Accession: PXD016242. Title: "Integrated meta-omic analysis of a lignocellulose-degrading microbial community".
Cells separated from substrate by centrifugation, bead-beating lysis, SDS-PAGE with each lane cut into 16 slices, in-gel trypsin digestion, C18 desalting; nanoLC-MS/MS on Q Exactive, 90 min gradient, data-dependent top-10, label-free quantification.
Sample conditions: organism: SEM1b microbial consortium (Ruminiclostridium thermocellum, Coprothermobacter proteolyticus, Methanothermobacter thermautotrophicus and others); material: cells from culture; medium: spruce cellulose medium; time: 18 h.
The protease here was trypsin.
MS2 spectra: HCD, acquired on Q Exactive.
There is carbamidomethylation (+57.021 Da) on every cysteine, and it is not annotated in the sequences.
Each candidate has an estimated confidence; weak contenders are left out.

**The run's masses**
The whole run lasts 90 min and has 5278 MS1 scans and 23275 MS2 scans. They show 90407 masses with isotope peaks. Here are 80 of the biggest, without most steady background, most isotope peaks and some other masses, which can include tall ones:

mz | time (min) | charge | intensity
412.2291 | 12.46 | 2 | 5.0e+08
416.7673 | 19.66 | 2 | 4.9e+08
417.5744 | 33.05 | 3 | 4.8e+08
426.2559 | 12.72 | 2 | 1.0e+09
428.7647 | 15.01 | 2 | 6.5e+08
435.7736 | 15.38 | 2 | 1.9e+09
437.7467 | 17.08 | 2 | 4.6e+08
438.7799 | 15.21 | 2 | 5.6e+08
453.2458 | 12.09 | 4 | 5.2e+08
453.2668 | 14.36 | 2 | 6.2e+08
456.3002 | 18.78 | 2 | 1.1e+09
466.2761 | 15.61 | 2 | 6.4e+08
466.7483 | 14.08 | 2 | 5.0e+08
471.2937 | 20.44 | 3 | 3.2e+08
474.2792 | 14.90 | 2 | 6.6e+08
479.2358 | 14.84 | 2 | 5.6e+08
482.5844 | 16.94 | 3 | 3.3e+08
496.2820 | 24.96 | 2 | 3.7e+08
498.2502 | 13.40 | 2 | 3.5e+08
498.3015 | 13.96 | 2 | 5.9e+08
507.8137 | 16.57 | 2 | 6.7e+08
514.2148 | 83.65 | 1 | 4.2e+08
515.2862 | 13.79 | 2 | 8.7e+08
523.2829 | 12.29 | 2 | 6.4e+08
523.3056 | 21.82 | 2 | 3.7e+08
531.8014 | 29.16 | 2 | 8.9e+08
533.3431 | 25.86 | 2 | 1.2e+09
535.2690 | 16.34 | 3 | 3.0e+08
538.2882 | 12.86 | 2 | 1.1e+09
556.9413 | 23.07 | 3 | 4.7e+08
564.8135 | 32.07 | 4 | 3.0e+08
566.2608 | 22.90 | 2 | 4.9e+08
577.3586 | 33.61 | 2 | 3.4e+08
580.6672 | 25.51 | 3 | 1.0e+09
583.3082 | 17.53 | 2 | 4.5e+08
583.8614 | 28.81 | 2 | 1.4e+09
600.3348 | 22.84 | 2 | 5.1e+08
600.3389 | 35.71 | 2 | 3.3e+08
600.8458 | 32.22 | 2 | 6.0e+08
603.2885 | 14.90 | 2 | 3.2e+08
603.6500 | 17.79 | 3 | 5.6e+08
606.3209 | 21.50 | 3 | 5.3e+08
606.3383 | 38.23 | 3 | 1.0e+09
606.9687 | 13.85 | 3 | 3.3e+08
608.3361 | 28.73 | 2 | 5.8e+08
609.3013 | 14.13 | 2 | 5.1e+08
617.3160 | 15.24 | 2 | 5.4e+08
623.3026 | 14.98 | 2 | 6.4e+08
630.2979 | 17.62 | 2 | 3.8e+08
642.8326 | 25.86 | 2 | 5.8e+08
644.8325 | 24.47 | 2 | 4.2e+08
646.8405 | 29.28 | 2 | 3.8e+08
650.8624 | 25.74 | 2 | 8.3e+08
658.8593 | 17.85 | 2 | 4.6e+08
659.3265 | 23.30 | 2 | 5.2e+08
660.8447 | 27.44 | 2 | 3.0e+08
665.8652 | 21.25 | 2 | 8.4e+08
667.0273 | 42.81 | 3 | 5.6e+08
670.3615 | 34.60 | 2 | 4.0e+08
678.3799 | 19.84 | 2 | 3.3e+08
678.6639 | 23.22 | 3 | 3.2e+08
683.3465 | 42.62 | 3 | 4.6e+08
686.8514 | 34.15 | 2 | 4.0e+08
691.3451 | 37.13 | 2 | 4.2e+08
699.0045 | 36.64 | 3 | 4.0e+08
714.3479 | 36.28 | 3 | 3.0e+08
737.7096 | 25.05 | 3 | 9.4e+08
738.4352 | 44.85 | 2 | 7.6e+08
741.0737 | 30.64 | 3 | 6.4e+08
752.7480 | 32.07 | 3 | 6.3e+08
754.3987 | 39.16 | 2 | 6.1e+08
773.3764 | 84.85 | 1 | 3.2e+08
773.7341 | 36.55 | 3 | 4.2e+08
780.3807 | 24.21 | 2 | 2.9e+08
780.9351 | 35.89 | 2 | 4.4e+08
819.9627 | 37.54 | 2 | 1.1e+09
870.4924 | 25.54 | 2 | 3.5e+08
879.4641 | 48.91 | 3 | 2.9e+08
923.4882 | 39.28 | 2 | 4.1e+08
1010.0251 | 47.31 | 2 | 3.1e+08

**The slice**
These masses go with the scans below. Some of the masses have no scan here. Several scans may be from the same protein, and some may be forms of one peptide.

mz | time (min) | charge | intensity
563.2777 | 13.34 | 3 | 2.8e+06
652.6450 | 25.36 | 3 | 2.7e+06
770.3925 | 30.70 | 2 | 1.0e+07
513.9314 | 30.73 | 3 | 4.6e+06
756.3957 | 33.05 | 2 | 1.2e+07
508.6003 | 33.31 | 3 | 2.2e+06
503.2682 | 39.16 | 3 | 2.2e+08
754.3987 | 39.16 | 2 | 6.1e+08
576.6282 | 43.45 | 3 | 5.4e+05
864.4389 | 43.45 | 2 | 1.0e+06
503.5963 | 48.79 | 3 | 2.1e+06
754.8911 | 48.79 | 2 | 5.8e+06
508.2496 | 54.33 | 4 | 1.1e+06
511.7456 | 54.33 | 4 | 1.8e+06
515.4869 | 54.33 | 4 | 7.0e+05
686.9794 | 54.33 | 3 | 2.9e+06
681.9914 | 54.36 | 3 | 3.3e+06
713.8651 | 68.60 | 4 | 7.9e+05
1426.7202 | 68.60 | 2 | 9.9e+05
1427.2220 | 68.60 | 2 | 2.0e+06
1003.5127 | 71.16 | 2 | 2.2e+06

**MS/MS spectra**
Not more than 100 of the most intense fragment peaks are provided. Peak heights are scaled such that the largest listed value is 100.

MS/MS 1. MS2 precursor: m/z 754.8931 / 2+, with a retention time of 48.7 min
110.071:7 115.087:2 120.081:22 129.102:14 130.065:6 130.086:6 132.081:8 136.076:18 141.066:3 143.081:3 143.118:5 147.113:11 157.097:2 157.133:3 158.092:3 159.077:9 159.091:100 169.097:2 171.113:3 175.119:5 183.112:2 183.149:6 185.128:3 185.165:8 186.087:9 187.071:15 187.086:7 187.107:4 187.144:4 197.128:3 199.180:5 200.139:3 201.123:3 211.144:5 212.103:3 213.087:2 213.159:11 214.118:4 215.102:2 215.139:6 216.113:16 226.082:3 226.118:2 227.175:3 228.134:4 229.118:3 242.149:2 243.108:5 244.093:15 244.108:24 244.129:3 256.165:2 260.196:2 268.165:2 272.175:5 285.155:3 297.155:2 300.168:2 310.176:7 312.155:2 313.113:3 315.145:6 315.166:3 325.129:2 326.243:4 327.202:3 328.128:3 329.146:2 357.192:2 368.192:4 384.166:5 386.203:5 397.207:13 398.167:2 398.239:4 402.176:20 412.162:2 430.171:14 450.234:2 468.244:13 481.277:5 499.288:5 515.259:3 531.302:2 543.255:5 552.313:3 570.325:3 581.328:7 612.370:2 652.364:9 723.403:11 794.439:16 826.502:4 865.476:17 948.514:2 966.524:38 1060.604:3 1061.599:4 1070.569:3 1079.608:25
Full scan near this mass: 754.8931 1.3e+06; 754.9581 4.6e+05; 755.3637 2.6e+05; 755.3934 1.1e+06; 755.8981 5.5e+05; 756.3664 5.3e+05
Top candidate: N(+0.98)AGWLTAAAALASYK, firm
From: Pyrophosphate--fructose 6-phosphate 1-phosphotransferase (pfp, A3DCA6, Acetivibrio thermocellus)
Fragment annotation: internal AA-CO (115.087); y1-H2O (129.102); y1-NH3 (130.086); Imm-Y (136.076); internal AA (143.081); y1 (147.113); internal AL-CO (157.133); a2 (159.077); Imm-W (159.091); internal AL (185.128); b2 (187.071); internal LT-CO (187.144); internal LT-H2O (197.128); internal AAA (214.118); internal LT (215.139); internal GW-CO (216.113); b3-H2O (226.082); internal TAA-H2O (226.118); b3 (244.093); internal GW (244.108); internal TAA (244.129); internal AAL (256.165); internal WL-CO (272.175); internal AAAA (285.155); internal WL (300.168); y2 (310.176); internal AGW (315.145); internal TAAA (315.166); internal AAAL (327.202); internal GWL (357.192); y3 (397.207); a4 (402.176); b4-H2O (412.162); b4 (430.171); y4-H2O (450.234); y4 (468.244); a5 (515.259); y11-H2O 2+ (531.302); b5 (543.255); y5 (581.328); y6 (652.364); y7 (723.403); y8 (794.439); y9 (865.476); y10-H2O (948.514); y10 (966.524); y11-H2O (1061.599); y11 (1079.608)

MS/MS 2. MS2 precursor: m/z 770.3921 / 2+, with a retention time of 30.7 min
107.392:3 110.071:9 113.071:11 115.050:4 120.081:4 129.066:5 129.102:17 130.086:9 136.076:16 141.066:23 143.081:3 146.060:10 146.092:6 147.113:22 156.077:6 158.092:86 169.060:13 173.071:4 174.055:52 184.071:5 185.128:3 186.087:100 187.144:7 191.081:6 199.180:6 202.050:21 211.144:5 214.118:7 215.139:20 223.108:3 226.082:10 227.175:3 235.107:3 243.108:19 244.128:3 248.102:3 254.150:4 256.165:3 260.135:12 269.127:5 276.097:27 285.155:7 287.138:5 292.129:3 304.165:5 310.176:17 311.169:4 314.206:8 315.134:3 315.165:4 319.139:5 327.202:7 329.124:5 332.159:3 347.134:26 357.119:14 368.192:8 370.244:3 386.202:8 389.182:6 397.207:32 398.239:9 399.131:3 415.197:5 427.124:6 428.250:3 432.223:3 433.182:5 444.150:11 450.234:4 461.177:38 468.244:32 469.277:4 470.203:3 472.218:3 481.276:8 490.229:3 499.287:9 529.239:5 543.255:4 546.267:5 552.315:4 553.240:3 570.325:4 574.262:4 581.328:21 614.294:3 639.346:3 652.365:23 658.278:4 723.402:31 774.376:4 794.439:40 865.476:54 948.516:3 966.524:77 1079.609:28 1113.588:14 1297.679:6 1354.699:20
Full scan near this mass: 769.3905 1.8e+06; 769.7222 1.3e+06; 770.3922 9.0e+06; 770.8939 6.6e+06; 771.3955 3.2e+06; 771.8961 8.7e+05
Compared with scan 1, this peptide measures about 31.00 Da heavier. The peaks in common include scan 1's y4, y5, y6, y7, y8, y9, y10 and y11. Moved by the same mass: that scan's b4 to 461.177, b5 to 574.262.
Top candidate: NAGW(+31.99)LTAAAALASYK, good
From: Pyrophosphate--fructose 6-phosphate 1-phosphotransferase (pfp, A3DCA6, Acetivibrio thermocellus)
Fragment annotation: internal AG (129.066); y1-H2O (129.102); y1-NH3 (130.086); Imm-Y (136.076); internal AA (143.081); y1 (147.113); a2 (158.092); b2-NH3 (169.060); internal AL (185.128); b2 (186.087); internal LT-CO (187.144); internal AAA (214.118); internal LT (215.139); b3-NH3 (226.082); b3 (243.108); internal TAA (244.128); internal GW(+31.99)-CO (248.102); internal AAL (256.165); internal GW(+31.99) (276.097); internal AAAA (285.155); internal W(+31.99)L-CO (304.165); y2 (310.176); internal TAAA (315.165); internal AAAL (327.202); internal W(+31.99)L (332.159); internal AGW(+31.99) (347.134); internal GW(+31.99)L (389.182); y3 (397.207); a4 (433.182); b4-NH3 (444.150); y4-H2O (450.234); b4 (461.177); y4 (468.244); internal GW(+31.99)LT (490.229); a5 (546.267); b5 (574.262); y5 (581.328); y6 (652.365); b6-NH3 (658.278); y7 (723.402); y8 (794.439); y9 (865.476); y10-H2O (948.516); y10 (966.524); y11 (1079.609); y12 (1297.679); y13 (1354.699)

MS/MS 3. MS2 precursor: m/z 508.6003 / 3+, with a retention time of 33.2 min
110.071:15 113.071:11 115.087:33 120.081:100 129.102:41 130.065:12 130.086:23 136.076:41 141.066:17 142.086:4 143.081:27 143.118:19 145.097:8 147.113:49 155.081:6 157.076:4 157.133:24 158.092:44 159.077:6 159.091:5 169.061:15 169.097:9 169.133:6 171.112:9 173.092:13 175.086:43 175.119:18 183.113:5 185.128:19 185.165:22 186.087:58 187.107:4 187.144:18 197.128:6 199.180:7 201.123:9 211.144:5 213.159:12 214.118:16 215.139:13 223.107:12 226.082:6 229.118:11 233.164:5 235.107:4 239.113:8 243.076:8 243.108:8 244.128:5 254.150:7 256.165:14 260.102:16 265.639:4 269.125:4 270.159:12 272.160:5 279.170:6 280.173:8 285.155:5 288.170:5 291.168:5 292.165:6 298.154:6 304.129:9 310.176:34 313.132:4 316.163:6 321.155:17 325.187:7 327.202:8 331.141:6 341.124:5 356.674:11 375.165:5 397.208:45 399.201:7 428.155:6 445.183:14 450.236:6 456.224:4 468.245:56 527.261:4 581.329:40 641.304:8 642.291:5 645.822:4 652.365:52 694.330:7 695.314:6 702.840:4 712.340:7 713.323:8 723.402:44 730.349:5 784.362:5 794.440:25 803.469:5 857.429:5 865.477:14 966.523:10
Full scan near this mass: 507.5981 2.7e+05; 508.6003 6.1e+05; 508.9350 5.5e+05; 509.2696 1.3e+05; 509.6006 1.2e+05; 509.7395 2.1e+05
Against scan 1, this peptide measures about 15.01 Da heavier. The peaks in common include scan 1's y3, y4, y5, y6, y7, y8, y9 and y10. Shifted by that mass: scan 1's b4 to 445.183.
Top candidate: NAGW(+15.99)LTAAAALASYK, good
From: Pyrophosphate--fructose 6-phosphate 1-phosphotransferase (pfp, A3DCA6, Acetivibrio thermocellus)
Fragment annotation: internal AA-CO (115.087); y1-H2O (129.102); y1-NH3 (130.086); Imm-Y (136.076); internal AS-H2O (141.066); internal AA (143.081); internal TA-CO (145.097); y1 (147.113); internal TA-H2O (155.081); internal AL-CO (157.133); a2 (158.092); internal AS (159.077); Imm-W (159.091); b2-NH3 (169.061); internal TA (173.092); internal AL (185.128); b2 (186.087); internal LT-CO (187.144); internal LT-H2O (197.128); internal AAA (214.118); internal LT (215.139); b3-NH3 (226.082); b3 (243.108); internal TAA (244.128); internal LAS-H2O (254.150); internal AAL (256.165); internal GW(+15.99) (260.102); internal LAS (272.160); internal AAAA (285.155); internal W(+15.99)L-CO (288.170); y5 2+ (291.168); y2-H2O (292.165); y2 (310.176); internal W(+15.99)L (316.163); internal AAAL (327.202); internal AGW(+15.99) (331.141); y3 (397.208); b4-NH3 (428.155); b4 (445.183); y4-H2O (450.236); y4 (468.245); y5 (581.329); b6-H2O (641.304); b6-NH3 (642.291); y6 (652.365); b7-H2O (712.340); b7-NH3 (713.323); y7 (723.402); b7 (730.349); b8-NH3 (784.362); y8 (794.440); y9 (865.477); y10 (966.523)

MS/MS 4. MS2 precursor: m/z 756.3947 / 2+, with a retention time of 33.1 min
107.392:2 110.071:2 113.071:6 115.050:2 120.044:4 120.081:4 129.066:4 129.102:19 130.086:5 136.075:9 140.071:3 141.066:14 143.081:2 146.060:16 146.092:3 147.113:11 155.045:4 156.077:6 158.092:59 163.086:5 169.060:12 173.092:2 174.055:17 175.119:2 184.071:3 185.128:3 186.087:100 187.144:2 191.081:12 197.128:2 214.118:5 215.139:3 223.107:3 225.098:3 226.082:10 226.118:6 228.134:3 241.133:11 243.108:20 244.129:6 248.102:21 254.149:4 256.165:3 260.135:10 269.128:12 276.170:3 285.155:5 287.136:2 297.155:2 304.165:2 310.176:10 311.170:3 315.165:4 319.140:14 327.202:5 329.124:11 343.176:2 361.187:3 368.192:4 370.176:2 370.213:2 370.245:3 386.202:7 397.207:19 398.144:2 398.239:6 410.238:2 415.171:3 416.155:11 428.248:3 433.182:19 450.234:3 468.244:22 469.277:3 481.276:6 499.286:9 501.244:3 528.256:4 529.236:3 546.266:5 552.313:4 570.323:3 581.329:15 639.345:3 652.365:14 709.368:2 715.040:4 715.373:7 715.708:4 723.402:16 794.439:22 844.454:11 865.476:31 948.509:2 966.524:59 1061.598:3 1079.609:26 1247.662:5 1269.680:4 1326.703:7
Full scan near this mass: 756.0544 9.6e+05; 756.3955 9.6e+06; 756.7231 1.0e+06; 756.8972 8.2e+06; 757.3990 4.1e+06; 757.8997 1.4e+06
Compared with scan 1, this peptide measures about 3.00 Da heavier. Recurring here: that scan's y4, y5, y6, y7, y8, y9, y10 and y11. Shifted by that mass: scan 1's b4 to 433.182, b5 to 546.266.
Top candidate: NAGW(+3.99)LTAAAALASYK, good
From: Pyrophosphate--fructose 6-phosphate 1-phosphotransferase (pfp, A3DCA6, Acetivibrio thermocellus)
Fragment annotation: internal AG (129.066); y1-H2O (129.102); y1-NH3 (130.086); Imm-Y (136.075); internal AA (143.081); y1 (147.113); a2 (158.092); b2-NH3 (169.060); internal TA (173.092); internal AL (185.128); b2 (186.087); internal LT-CO (187.144); internal LT-H2O (197.128); internal AAA (214.118); internal LT (215.139); b3-H2O (225.098); b3-NH3 (226.082); internal TAA-H2O (226.118); b3 (243.108); internal TAA (244.129); internal GW(+3.99) (248.102); internal AAL (256.165); internal W(+3.99)L-CO (276.170); internal AAAA (285.155); internal W(+3.99)L (304.165); y2 (310.176); internal TAAA (315.165); internal AGW(+3.99) (319.140); internal AAAL (327.202); internal GW(+3.99)L (361.187); y3 (397.207); b4-H2O (415.171); b4-NH3 (416.155); b4 (433.182); y4-H2O (450.234); y4 (468.244); b5-H2O (528.256); b5-NH3 (529.236); b5 (546.266); y5 (581.329); y6 (652.365); y7 (723.402); y8 (794.439); y9 (865.476); y10-H2O (948.509); y10 (966.524); y11-H2O (1061.598); y11 (1079.609); y12 (1269.680); y13 (1326.703)

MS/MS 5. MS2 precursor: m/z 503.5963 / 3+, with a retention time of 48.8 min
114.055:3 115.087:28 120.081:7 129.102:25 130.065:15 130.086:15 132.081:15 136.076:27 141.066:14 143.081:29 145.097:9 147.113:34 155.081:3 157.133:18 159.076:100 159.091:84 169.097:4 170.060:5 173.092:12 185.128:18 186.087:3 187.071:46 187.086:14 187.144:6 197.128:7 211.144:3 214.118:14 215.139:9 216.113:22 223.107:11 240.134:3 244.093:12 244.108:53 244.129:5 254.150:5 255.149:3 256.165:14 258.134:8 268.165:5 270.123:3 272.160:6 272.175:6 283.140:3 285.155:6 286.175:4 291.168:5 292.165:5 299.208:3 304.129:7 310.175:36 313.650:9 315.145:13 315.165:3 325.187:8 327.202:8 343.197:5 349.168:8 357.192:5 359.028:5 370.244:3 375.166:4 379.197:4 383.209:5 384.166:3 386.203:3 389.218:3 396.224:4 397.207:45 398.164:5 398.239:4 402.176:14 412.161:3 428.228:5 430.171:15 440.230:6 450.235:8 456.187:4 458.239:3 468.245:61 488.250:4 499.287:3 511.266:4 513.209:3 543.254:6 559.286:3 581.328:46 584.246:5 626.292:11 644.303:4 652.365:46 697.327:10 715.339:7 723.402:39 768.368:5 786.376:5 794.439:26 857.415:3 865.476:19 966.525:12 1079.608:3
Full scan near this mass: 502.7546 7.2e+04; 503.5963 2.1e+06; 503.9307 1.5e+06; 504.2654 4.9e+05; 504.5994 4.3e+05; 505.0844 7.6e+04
The same neutral mass as scan 1, in a different charge state and at about the same time. The peaks in common include scan 1's y4, y5, y6, y7, y8, y9, y10 and y11.
Top candidate: N(+0.98)AGWLTAAAALASYK, firm
From: Pyrophosphate--fructose 6-phosphate 1-phosphotransferase (pfp, A3DCA6, Acetivibrio thermocellus)
Fragment annotation: internal AA-CO (115.087); y1-H2O (129.102); y1-NH3 (130.086); Imm-Y (136.076); internal AA (143.081); internal TA-CO (145.097); y1 (147.113); internal TA-H2O (155.081); internal AL-CO (157.133); a2 (159.076); Imm-W (159.091); internal TA (173.092); internal AL (185.128); b2 (187.071); internal LT-CO (187.144); internal LT-H2O (197.128); internal AAA (214.118); internal LT (215.139); internal GW-CO (216.113); b3 (244.093); internal GW (244.108); internal TAA (244.129); internal LAS-H2O (254.150); internal AAL (256.165); internal LTA-H2O (268.165); internal LAS (272.160); internal AAAA (285.155); internal LTA (286.175); y5 2+ (291.168); y2-H2O (292.165); y2 (310.175); internal AGW (315.145); internal TAAA (315.165); internal AAAL (327.202); internal ALAS (343.197); internal GWL (357.192); y3-H2O (379.197); y3 (397.207); a4 (402.176); b4-H2O (412.161); internal AGWL (428.228); b4 (430.171); y4-H2O (450.235); internal GWLT (458.239); y4 (468.245); b5 (543.254); y5 (581.328); b6-H2O (626.292); b6 (644.303); y6 (652.365); b7-H2O (697.327); b7 (715.339); y7 (723.402); b8-H2O (768.368); b8 (786.376); y8 (794.439); b9 (857.415); y9 (865.476); y10 (966.525); y11 (1079.608)

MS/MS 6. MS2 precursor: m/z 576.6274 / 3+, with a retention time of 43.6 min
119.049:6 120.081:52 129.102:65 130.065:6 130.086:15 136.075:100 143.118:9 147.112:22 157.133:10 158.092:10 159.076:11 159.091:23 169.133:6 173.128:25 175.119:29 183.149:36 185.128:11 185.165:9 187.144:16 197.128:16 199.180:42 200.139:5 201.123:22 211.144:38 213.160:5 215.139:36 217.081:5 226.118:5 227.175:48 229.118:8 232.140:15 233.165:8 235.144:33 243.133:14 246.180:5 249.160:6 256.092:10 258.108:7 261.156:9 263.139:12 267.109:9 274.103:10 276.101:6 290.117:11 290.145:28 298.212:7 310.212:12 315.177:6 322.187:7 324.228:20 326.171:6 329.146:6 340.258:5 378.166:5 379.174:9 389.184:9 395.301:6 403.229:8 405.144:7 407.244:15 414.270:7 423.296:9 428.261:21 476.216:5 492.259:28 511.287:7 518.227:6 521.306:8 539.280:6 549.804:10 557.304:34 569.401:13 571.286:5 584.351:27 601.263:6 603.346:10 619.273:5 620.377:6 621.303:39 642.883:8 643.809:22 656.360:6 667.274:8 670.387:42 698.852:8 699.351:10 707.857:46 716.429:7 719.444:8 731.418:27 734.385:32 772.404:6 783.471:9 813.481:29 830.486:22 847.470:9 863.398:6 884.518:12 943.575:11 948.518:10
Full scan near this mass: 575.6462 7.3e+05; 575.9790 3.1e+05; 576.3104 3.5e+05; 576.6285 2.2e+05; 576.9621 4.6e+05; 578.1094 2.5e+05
Top candidate: VYDTGMITILEIM(+15.99)GR, firm
From: Pyrophosphate--fructose 6-phosphate 1-phosphotransferase (pfp, A3DCA6, Acetivibrio thermocellus)
Fragment annotation: Imm-Y (136.075); y1-NH3 (158.092); y1 (175.119); y2 (232.140); a2 (235.144); internal DTG-H2O (256.092); b2 (263.139); internal DTG (274.103); internal TGM (290.117); y3-CH4SO (315.177); b3 (378.166); y3 (379.174); internal DTGM (405.144); y4-CH4SO (428.261); y4 (492.259); b5-H2O (518.227); y5-CH4SO (557.304); y5 (621.303); b6 (667.274); y6-CH4SO (670.387); y6 (734.385); y7-CH4SO (783.471); y7 (847.470); b8-H2O (863.398); y8-CH4SO (884.518); y8 (948.518)

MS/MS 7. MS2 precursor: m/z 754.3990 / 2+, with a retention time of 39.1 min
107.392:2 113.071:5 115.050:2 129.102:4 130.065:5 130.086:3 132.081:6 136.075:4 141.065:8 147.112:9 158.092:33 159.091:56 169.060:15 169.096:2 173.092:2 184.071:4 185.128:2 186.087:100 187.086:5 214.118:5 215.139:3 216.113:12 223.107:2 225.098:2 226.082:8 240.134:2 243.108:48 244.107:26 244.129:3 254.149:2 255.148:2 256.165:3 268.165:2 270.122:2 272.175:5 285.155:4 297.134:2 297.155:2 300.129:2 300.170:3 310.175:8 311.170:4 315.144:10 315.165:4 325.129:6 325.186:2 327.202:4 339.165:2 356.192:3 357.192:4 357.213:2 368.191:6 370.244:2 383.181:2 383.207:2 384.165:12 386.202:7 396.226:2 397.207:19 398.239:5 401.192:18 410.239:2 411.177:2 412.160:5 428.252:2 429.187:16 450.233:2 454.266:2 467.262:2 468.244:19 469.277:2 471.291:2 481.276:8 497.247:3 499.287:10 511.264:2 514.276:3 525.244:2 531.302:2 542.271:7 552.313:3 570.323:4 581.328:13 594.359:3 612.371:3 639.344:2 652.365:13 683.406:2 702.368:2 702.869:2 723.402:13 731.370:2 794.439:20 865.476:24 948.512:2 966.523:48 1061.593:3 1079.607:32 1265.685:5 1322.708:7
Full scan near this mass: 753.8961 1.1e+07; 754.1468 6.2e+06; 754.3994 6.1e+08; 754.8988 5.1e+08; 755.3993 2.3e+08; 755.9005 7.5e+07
Relative to scan 5, this peptide measures about 0.98 Da lighter. Recurring here: scan 5's y4, y5, y6, y7, y8, y9, y10 and y11. Shifted by that mass: that scan's b2 to 186.087, b3 to 243.108, b4 to 429.187, b5 to 542.271.
Top candidate: NAGWLTAAAALASYK, firm
From: Pyrophosphate--fructose 6-phosphate 1-phosphotransferase (pfp, A3DCA6, Acetivibrio thermocellus)
Fragment annotation: y1-H2O (129.102); y1-NH3 (130.086); Imm-Y (136.075); y1 (147.112); a2 (158.092); Imm-W (159.091); b2-NH3 (169.060); internal TA (173.092); internal AL (185.128); b2 (186.087); internal AAA (214.118); internal LT (215.139); internal GW-CO (216.113); b3-H2O (225.098); b3-NH3 (226.082); b3 (243.108); internal GW (244.107); internal TAA (244.129); internal AAL (256.165); internal WL-CO (272.175); internal AAAA (285.155); internal WL (300.170); y2 (310.175); internal AGW (315.144); internal TAAA (315.165); internal AAAL (327.202); internal GWL (357.192); internal LTAA (357.213); y3 (397.207); a4 (401.192); b4-H2O (411.177); b4-NH3 (412.160); b4 (429.187); y4-H2O (450.233); y4 (468.244); a5 (514.276); b5-NH3 (525.244); y11-H2O 2+ (531.302); b5 (542.271); y5 (581.328); y6 (652.365); y7 (723.402); y8 (794.439); y9 (865.476); y10-H2O (948.512); y10 (966.523); y11-H2O (1061.593); y11 (1079.607); y12 (1265.685); y13 (1322.708)

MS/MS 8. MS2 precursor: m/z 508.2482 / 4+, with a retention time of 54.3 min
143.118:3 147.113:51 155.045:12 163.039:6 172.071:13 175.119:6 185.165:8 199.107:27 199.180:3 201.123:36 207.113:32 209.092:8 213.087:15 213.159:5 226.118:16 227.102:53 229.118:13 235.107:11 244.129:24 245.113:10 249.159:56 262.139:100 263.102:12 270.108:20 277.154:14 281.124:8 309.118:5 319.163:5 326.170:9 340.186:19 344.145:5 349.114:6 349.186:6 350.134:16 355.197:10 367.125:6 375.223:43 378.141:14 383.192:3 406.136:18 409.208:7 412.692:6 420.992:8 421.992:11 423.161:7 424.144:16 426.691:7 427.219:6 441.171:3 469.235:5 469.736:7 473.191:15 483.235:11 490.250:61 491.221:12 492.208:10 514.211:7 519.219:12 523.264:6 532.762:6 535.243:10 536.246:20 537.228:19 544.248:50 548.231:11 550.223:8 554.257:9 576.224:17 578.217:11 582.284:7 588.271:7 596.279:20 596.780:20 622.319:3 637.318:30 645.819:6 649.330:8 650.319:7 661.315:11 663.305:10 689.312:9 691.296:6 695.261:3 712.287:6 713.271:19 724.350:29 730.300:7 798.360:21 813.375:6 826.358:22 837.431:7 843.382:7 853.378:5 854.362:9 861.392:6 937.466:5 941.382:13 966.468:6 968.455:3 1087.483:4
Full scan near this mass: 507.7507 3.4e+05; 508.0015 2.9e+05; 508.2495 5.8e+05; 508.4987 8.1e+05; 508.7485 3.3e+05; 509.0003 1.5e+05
Top candidate: GNGPDLIYLPELSFDIDK plus an aluminium ion in place of three protons (+23.958 Da), site not determined, good
From: Pyrophosphate--fructose 6-phosphate 1-phosphotransferase (pfp, A3DCA6, Acetivibrio thermocellus)
Fragment annotation: y1 (147.113); b2-NH3 (155.045); b2 (172.071); y2-H2O (244.129); y2-NH3 (245.113); y2 (262.139); b4-NH3 (309.118); y5 2+ (319.163); internal LPE (340.186); internal DID (344.145); internal SFD (350.134); y3 (375.223); internal PELS (427.219); y4 (490.250); y9-H2O 2+ (523.264); a6 (550.223); b6 (578.217); y5 (637.318); a7 (663.305); internal PELSFD (689.312); b7 (691.296); y6 (724.350); y7 (837.431); b8 (854.362); y8 (966.468)

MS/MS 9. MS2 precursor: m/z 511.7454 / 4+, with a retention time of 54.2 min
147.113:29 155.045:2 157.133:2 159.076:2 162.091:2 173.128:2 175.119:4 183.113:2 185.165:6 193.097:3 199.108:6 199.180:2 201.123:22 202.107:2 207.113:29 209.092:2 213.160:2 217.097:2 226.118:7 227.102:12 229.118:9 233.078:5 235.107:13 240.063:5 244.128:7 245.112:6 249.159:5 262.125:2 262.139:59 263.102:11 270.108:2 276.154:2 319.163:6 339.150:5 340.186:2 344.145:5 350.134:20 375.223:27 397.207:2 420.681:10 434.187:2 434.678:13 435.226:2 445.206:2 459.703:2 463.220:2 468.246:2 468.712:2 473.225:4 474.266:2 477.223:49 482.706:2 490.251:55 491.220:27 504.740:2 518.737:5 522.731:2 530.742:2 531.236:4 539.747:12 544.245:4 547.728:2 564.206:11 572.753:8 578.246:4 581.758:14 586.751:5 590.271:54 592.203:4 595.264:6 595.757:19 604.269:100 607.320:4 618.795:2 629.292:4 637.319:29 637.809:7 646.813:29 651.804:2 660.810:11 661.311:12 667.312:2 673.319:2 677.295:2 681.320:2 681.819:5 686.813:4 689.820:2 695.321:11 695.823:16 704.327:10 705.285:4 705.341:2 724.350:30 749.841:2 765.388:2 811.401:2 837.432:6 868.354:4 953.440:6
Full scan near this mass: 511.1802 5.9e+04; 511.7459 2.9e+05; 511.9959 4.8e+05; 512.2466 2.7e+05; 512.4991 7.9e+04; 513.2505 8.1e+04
Relative to scan 8, this peptide measures about 13.99 Da heavier. Recurring here: that scan's y1, y2, y3, y4, y5, y5 2+, y6 and y7. Shifted by that mass: scan 8's b6 to 592.203, b7 to 705.285, b8 to 868.354.
Top candidate: GNGPDLIYLPELSFDIDK with a calcium ion in place of two protons (+37.947 Da); the site is not settled, good
From: Pyrophosphate--fructose 6-phosphate 1-phosphotransferase (pfp, A3DCA6, Acetivibrio thermocellus)
Fragment annotation: y1 (147.113); b2-NH3 (155.045); y2-H2O (244.128); y2-NH3 (245.112); y2 (262.139); y5 2+ (319.163); internal LPE (340.186); internal DID (344.145); internal SFD (350.134); y3 (375.223); internal LSFD (463.220); y4-NH3 (473.225); y4 (490.251); a6 (564.206); b6 (592.203); y5 (637.319); a7 (677.295); b7 (705.285); y6 (724.350); y7 (837.432); b8 (868.354)

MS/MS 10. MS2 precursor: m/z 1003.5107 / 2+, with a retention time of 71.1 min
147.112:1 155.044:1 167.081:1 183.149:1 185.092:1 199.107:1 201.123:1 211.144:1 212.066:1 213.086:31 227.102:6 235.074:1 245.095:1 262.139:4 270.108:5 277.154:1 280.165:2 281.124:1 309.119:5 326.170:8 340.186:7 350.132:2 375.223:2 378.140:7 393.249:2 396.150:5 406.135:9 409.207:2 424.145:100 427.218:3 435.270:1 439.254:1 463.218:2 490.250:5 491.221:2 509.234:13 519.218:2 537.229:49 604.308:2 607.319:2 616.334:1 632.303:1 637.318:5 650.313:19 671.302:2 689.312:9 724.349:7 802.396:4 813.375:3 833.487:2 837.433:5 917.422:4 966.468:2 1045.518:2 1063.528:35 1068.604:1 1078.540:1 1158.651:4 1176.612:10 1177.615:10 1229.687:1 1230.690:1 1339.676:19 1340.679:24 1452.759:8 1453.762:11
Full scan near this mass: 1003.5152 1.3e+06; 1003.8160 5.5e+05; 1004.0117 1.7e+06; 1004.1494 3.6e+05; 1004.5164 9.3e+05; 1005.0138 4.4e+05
Relative to scan 8, this peptide measures about 23.96 Da lighter. Shared peaks include that scan's y1, y2, y3, y4, y5, y6, y7 and y8.
Top candidate: GNGPDLIYLPELSFDIDK, good
From: Pyrophosphate--fructose 6-phosphate 1-phosphotransferase (pfp, A3DCA6, Acetivibrio thermocellus)
Fragment annotation: y1 (147.112); b2-NH3 (155.044); internal LP-CO (183.149); internal PD-CO (185.092); internal PE-CO (199.107); internal LS (201.123); internal LP (211.144); b3-NH3 (212.066); internal PD (213.086); internal PE (227.102); y2 (262.139); internal GPD (270.108); internal IY (277.154); b4-NH3 (309.119); internal PDL (326.170); internal LPE (340.186); internal SFD (350.132); y3 (375.223); b5-NH3 (424.145); internal PELS (427.218); internal PDLI (439.254); internal LSFD (463.218); y4 (490.250); b6-NH3 (537.229); y5 (637.318); b7-NH3 (650.313); internal PELSFD (689.312); y6 (724.349); b8-NH3 (813.375); y7 (837.433); y8 (966.468); y9-H2O (1045.518); y9 (1063.528); y10 (1176.612); y10 iso1 (1177.615); y11 (1339.676); y11 iso1 (1340.679); y12 (1452.759); y12 iso1 (1453.762)

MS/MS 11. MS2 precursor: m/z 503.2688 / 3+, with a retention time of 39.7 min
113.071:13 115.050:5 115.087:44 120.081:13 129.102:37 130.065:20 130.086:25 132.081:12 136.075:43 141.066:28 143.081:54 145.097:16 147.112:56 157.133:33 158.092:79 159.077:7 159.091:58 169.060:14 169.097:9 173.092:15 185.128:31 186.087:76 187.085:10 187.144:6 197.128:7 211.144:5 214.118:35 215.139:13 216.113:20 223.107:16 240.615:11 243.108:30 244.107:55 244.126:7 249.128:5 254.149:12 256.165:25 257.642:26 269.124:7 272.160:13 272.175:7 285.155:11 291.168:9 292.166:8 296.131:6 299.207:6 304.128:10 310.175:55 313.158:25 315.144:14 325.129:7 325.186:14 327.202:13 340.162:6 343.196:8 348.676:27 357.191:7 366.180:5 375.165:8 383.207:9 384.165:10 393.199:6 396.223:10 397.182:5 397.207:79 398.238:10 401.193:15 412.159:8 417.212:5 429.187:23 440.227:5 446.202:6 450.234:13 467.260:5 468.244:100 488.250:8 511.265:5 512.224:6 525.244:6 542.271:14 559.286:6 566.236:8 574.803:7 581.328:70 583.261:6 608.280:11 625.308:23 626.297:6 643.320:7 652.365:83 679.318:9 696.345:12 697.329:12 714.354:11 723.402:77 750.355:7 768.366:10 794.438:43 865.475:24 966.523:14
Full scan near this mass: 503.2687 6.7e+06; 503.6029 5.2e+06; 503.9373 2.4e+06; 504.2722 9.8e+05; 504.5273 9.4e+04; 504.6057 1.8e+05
The same neutral mass as scan 7, at another charge. The peaks in common include that scan's y3, y4, y5, y6, y7, y8, y9 and y10.
Top candidate: NAGWLTAAAALASYK, firm
From: Pyrophosphate--fructose 6-phosphate 1-phosphotransferase (pfp, A3DCA6, Acetivibrio thermocellus)
Fragment annotation: internal AA-CO (115.087); y1-H2O (129.102); y1-NH3 (130.086); Imm-Y (136.075); internal AS-H2O (141.066); internal AA (143.081); internal TA-CO (145.097); y1 (147.112); internal AL-CO (157.133); a2 (158.092); internal AS (159.077); Imm-W (159.091); b2-NH3 (169.060); internal TA (173.092); internal AL (185.128); b2 (186.087); internal LT-CO (187.144); internal LT-H2O (197.128); internal AAA (214.118); internal LT (215.139); internal GW-CO (216.113); b3 (243.108); internal GW (244.107); internal TAA (244.126); internal LAS-H2O (254.149); internal AAL (256.165); internal LAS (272.160); internal AAAA (285.155); y5 2+ (291.168); y2-H2O (292.166); y2 (310.175); internal AGW (315.144); internal AAAL (327.202); internal ALAS (343.196); internal GWL (357.191); y3 (397.207); a4 (401.193); b4-NH3 (412.159); b4 (429.187); y4-H2O (450.234); y4 (468.244); b5-NH3 (525.244); b5 (542.271); y5 (581.328); b6-H2O (625.308); b6-NH3 (626.297); b6 (643.320); y6 (652.365); b7-H2O (696.345); b7-NH3 (697.329); b7 (714.354); y7 (723.402); b8-NH3 (768.366); y8 (794.438); y9 (865.475); y10 (966.523)

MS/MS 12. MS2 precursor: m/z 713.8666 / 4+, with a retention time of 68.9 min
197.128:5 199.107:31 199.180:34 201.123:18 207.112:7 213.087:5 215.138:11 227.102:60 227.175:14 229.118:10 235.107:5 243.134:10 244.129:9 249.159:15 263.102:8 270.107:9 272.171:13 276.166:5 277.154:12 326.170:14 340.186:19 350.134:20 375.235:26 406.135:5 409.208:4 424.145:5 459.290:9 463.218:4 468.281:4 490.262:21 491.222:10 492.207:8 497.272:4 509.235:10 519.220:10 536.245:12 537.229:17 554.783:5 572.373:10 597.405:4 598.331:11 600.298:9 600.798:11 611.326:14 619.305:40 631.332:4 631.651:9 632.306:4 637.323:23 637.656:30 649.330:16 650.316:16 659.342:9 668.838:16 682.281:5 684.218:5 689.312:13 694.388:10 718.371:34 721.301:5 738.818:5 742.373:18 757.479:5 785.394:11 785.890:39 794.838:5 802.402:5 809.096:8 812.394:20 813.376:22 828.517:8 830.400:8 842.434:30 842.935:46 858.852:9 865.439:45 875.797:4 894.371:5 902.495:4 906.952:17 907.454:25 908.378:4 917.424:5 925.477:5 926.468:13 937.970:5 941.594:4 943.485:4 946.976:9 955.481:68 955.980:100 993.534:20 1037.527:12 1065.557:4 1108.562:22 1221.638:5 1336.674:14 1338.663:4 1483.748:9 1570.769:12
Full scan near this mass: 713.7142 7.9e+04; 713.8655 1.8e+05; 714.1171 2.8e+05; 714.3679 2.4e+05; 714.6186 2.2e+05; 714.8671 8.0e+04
Relative to scan 10, this peptide measures about 846.43 Da heavier. Shifted by that mass: scan 10's y1 to 993.534 (y8 here), y2 to 1108.562 (y9 here), y3 to 1221.638 (y10 here), y4 to 1336.674 (y11 here), y5 to 1483.748 (y12 here).
Top candidate: GNGPDLIYLPELSFDIDKFVEDVTR, firm
From: Pyrophosphate--fructose 6-phosphate 1-phosphotransferase (pfp, A3DCA6, Acetivibrio thermocellus)
Fragment annotation: internal PE-CO (199.107); internal LI-CO (199.180); internal LS (201.123); internal SF-CO (207.112); internal PD (213.087); internal EL-CO (215.138); internal PE (227.102); internal LI (227.175); internal DL (229.118); internal SF (235.107); internal EL (243.134); internal DK (244.129); internal IY-CO (249.159); internal FD (263.102); internal GPD (270.107); y2 (276.166); internal IY (277.154); internal PDL (326.170); internal LPE (340.186); internal SFD (350.134); y3 (375.235); b5-NH3 (424.145); internal LSFD (463.218); y4 (490.262); y8 2+ (497.272); b6-H2O (536.245); b6-NH3 (537.229); y9 2+ (554.783); y10 2+ (611.326); y5 (619.305); y16 3+ (637.323); y16 3+ iso1 (637.656); b7-H2O (649.330); b7-NH3 (650.316); y11 2+ (668.838); internal PELSFD (689.312); y6 (718.371); y12 2+ (742.373); y13 2+ (785.890); b8-H2O (812.394); b8-NH3 (813.376); b8 (830.400); y14 2+ (842.434); y14 2+ iso1 (842.935); y7 (865.439); y15 2+ (906.952); y15 2+ iso1 (907.454); b9-H2O (925.477); b9-NH3 (926.468); b9 (943.485); y16-NH3 2+ (946.976); y16 2+ (955.481); y16 2+ iso1 (955.980); y8 (993.534); y9 (1108.562); y10 (1221.638); y11 (1336.674); y12 (1483.748); y13 (1570.769)

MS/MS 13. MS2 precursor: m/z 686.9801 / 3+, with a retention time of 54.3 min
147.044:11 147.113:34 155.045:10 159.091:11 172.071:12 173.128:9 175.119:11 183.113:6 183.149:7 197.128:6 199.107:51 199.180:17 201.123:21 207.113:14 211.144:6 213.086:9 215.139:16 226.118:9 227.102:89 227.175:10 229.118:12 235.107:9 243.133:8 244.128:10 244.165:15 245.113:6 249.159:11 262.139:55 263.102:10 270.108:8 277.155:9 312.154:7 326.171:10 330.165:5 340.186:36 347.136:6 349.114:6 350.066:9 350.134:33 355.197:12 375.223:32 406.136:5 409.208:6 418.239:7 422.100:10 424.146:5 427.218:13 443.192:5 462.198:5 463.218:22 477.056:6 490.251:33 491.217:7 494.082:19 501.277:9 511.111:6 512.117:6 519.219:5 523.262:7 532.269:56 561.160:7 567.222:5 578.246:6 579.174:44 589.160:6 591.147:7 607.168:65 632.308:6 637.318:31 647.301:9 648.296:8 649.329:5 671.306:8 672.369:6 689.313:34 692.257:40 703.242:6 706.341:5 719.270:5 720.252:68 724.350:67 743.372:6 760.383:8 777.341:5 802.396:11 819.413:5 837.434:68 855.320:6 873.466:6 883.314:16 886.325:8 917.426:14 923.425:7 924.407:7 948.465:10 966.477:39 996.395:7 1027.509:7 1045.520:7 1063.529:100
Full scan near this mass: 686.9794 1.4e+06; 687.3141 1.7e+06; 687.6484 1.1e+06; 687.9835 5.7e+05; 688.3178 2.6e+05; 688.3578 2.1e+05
Relative to scan 10, this peptide measures about 52.91 Da heavier. The peaks in common include scan 10's y2, y3, y4, y5, y6, y7, y8 and y9.
Top candidate: GNGPDLIYLPELSFDIDK + an iron(III) ion in place of three protons (+52.911 Da) (site open), good
From: Pyrophosphate--fructose 6-phosphate 1-phosphotransferase (pfp, A3DCA6, Acetivibrio thermocellus)
Fragment annotation: y1 (147.113); b2-NH3 (155.045); b2 (172.071); internal LS-CO (173.128); internal LS-H2O (183.113); internal LP-CO (183.149); internal PE-CO (199.107); internal LI-CO (199.180); internal LS (201.123); internal SF-CO (207.113); internal LP (211.144); internal EL-CO (215.139); internal PE (227.102); internal LI (227.175); internal DI (229.118); internal SF (235.107); internal EL (243.133); y2-H2O (244.128); y2-NH3 (245.113); internal IY-CO (249.159); y2 (262.139); internal FD (263.102); internal IY (277.155); internal ELS-H2O (312.154); internal ELS (330.165); internal LPE (340.186); internal SFD (350.134); y3 (375.223); internal PELS (427.218); internal LSFD (463.218); b5-NH3 (477.056); y4 (490.251); b5 (494.082); y9-H2O 2+ (523.262); y9 2+ (532.269); a6 (579.174); b6-H2O (589.160); b6 (607.168); y5 (637.318); internal PELSFD (689.313); a7 (692.257); y6-H2O (706.341); b7 (720.252); y6 (724.350); y7 (837.434); a8 (855.320); b8 (883.314); y8-H2O (948.465); y8 (966.477); b9 (996.395); y9-H2O (1045.520); y9 (1063.529)

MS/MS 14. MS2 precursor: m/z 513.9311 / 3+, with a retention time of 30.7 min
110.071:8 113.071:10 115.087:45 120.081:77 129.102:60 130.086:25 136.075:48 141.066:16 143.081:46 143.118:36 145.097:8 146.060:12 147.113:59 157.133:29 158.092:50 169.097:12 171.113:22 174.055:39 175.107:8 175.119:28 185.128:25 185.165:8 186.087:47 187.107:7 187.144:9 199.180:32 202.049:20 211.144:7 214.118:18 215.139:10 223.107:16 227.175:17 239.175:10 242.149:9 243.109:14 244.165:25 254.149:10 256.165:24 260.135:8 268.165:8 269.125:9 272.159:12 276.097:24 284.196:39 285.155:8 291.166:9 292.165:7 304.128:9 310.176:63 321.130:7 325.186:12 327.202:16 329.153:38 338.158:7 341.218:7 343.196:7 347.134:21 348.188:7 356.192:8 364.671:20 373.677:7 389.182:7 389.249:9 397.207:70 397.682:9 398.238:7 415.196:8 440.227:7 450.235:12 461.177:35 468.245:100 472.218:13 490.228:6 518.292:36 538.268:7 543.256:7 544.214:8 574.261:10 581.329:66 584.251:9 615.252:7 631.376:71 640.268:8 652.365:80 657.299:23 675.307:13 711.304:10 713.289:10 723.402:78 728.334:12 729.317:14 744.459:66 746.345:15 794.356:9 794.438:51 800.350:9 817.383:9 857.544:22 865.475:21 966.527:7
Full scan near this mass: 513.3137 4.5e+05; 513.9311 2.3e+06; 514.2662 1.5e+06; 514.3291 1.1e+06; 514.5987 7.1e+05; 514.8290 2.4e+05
The same neutral mass as scan 2, at another charge and at about the same time. Recurring here: that scan's y3, y4, y5, y6, y7, y8, y9 and y10.
Top candidate: NAGW(+31.99)LTAAAALASYK, good
From: Pyrophosphate--fructose 6-phosphate 1-phosphotransferase (pfp, A3DCA6, Acetivibrio thermocellus)
Fragment annotation: internal AA-CO (115.087); y1-H2O (129.102); y1-NH3 (130.086); Imm-Y (136.075); internal AA (143.081); y1 (147.113); internal AL-CO (157.133); a2 (158.092); internal AL (185.128); b2 (186.087); internal LT-CO (187.144); internal AAA (214.118); internal LT (215.139); b3 (243.109); internal LAS-H2O (254.149); internal AAL (256.165); internal LAS (272.159); internal GW(+31.99) (276.097); internal AAAA (285.155); y5 2+ (291.166); y2-H2O (292.165); y2 (310.176); internal AAAL (327.202); internal ALAS (343.196); internal AGW(+31.99) (347.134); internal GW(+31.99)L (389.182); y3 (397.207); y4-H2O (450.235); b4 (461.177); y4 (468.245); internal GW(+31.99)LT (490.228); b5 (574.261); y5 (581.329); y6 (652.365); b6-H2O (657.299); b6 (675.307); y7 (723.402); b7-H2O (728.334); b7-NH3 (729.317); b7 (746.345); y8 (794.438); b8-NH3 (800.350); b8 (817.383); y9 (865.475); y10 (966.527)

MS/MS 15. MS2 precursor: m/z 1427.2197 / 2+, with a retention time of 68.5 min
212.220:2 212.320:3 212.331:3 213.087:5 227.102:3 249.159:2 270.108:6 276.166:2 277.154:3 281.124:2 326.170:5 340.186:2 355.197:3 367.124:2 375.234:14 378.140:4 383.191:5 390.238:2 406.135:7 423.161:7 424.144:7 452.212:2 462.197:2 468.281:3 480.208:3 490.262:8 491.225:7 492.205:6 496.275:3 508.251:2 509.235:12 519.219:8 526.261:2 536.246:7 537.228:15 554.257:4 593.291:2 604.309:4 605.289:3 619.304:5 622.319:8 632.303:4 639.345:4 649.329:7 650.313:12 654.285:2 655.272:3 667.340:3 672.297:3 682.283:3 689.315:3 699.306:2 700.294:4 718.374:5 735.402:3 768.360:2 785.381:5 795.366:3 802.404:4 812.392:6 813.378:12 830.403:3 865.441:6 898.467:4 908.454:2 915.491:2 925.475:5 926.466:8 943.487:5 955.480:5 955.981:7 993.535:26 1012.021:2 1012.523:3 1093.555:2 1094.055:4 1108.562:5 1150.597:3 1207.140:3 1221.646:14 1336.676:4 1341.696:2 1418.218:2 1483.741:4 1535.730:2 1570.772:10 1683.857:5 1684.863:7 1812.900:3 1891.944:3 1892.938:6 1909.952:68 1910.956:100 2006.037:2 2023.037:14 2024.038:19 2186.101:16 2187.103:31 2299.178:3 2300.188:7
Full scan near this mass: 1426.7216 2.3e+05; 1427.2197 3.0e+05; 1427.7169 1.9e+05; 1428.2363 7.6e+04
Top candidate: GNGPDLIYLPELSFDIDKFVEDVTR as its M+1 isotope, firm
From: Pyrophosphate--fructose 6-phosphate 1-phosphotransferase (pfp, A3DCA6, Acetivibrio thermocellus)
Fragment annotation: internal PD (213.087); internal PE (227.102); internal IY-CO (249.159); internal GPD (270.108); y2 (276.166); internal IY (277.154); internal PDL (326.170); internal LPE (340.186); y3 (375.234); internal GPDL (383.191); internal LIY (390.238); b5-H2O (423.161); b5-NH3 (424.144); y4 (490.262); a6 (526.261); b6-H2O (536.246); b6-NH3 (537.228); b6 (554.257); y5 (619.304); a7 (639.345); b7-H2O (649.329); b7-NH3 (650.313); b7 (667.340); internal PELSFD (689.315); y6 (718.374); a8 (802.404); b8-H2O (812.392); b8-NH3 (813.378); b8 (830.403); y7 (865.441); a9 (915.491); b9-H2O (925.475); b9-NH3 (926.466); b9 (943.487); y16 2+ (955.480); y16 2+ iso1 (955.981); y8 (993.535); y17 2+ (1012.021); y17 2+ iso1 (1012.523); y18 2+ (1093.555); y18 2+ iso1 (1094.055); y9 (1108.562); y10 (1221.646); y11 (1336.676); precursor-NH3 2+ (1418.218); y12 (1483.741); y13 (1570.772); y14 (1683.857); y14 iso1 (1684.863); y15 (1812.900); y16-H2O (1891.944); y16-NH3 (1892.938); y16 (1909.952); y16 iso1 (1910.956); y17 (2023.037); y17 iso1 (2024.038); y18 (2186.101); y18 iso1 (2187.103); y19 (2299.178); y19 iso1 (2300.188)

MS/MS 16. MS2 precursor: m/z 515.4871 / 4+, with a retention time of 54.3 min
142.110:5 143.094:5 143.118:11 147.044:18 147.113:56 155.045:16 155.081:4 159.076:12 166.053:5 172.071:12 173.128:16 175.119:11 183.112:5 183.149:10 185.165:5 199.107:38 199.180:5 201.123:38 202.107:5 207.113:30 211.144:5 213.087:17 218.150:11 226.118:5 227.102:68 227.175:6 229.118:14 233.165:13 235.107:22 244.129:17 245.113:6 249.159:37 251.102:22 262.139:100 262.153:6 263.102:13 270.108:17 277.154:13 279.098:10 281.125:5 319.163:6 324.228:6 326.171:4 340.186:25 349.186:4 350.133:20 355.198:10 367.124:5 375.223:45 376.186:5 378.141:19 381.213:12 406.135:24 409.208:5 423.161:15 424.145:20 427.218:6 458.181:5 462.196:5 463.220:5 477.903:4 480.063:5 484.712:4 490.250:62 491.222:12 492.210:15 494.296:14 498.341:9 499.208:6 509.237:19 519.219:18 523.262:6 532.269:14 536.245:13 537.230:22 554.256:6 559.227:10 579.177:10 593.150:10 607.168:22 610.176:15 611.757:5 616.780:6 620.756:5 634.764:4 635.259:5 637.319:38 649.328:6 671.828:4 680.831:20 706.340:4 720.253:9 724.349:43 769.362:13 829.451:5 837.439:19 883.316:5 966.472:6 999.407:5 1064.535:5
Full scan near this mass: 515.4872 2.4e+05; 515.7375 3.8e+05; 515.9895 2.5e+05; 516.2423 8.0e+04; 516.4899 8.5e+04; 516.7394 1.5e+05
The same neutral mass as scan 13, at another charge and at about the same time. Recurring here: that scan's y2, y3, y4, y5, y6, y7, y8 and y9 2+.
Top candidate: GNGPDLIYLPELSFDIDK with an iron(III) ion in place of three protons (+52.911 Da); the site is not settled, good
From: Pyrophosphate--fructose 6-phosphate 1-phosphotransferase (pfp, A3DCA6, Acetivibrio thermocellus)
Fragment annotation: y1 (147.113); b2-NH3 (155.045); b2 (172.071); y2-H2O (244.129); y2-NH3 (245.113); y2 (262.139); y5 2+ (319.163); internal LPE (340.186); internal SFD (350.133); y3 (375.223); internal FDI (376.186); internal PELS (427.218); internal LSFD (463.220); y4 (490.250); y9-H2O 2+ (523.262); y9 2+ (532.269); a6 (579.177); b6 (607.168); y5 (637.319); y6-H2O (706.340); b7 (720.253); y6 (724.349); y7 (837.439); b8 (883.316); y8 (966.472)

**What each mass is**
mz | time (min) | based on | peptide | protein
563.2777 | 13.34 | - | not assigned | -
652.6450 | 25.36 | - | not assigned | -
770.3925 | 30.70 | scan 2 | NAGW(+31.99)LTAAAALASYK | pfp
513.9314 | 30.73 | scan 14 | NAGW(+31.99)LTAAAALASYK | pfp
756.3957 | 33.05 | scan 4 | NAGW(+3.99)LTAAAALASYK | pfp
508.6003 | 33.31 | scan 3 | NAGW(+15.99)LTAAAALASYK | pfp
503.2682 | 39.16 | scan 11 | NAGWLTAAAALASYK | pfp
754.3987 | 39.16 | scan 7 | NAGWLTAAAALASYK | pfp
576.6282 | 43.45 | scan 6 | VYDTGMITILEIM(+15.99)GR | pfp
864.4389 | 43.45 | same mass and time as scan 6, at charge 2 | VYDTGMITILEIM(+15.99)GR | pfp
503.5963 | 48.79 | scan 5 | N(+0.98)AGWLTAAAALASYK | pfp
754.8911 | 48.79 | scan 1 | N(+0.98)AGWLTAAAALASYK | pfp
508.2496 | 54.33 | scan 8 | GNGPDLIYLPELSFDIDK + an aluminium ion in place of three protons (+23.958 Da) (site open) | pfp
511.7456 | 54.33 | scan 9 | GNGPDLIYLPELSFDIDK with a calcium ion in place of two protons (+37.947 Da); the site is not settled | pfp
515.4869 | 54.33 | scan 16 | GNGPDLIYLPELSFDIDK, carrying an iron(III) ion in place of three protons (+52.911 Da) at an undetermined site | pfp
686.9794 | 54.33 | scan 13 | GNGPDLIYLPELSFDIDK and an iron(III) ion in place of three protons (+52.911 Da), position not fixed by the fragments | pfp
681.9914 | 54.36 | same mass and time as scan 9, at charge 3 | GNGPDLIYLPELSFDIDK plus a calcium ion in place of two protons (+37.947 Da), site not determined | pfp
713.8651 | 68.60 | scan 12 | GNGPDLIYLPELSFDIDKFVEDVTR | pfp
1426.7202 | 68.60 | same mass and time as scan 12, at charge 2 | GNGPDLIYLPELSFDIDKFVEDVTR | pfp
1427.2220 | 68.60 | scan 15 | GNGPDLIYLPELSFDIDKFVEDVTR as its M+1 isotope | pfp
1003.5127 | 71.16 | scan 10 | GNGPDLIYLPELSFDIDK | pfp

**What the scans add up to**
- Scans 1, 2, 3, 4, 5, 6, 7, 8, 9, 10, 11, 12, 13, 14, 15 and 16: 4 peptides of Pyrophosphate--fructose 6-phosphate 1-phosphotransferase (pfp, A3DCA6, Acetivibrio thermocellus). These scans cover residues 177-231 of its 415 residues.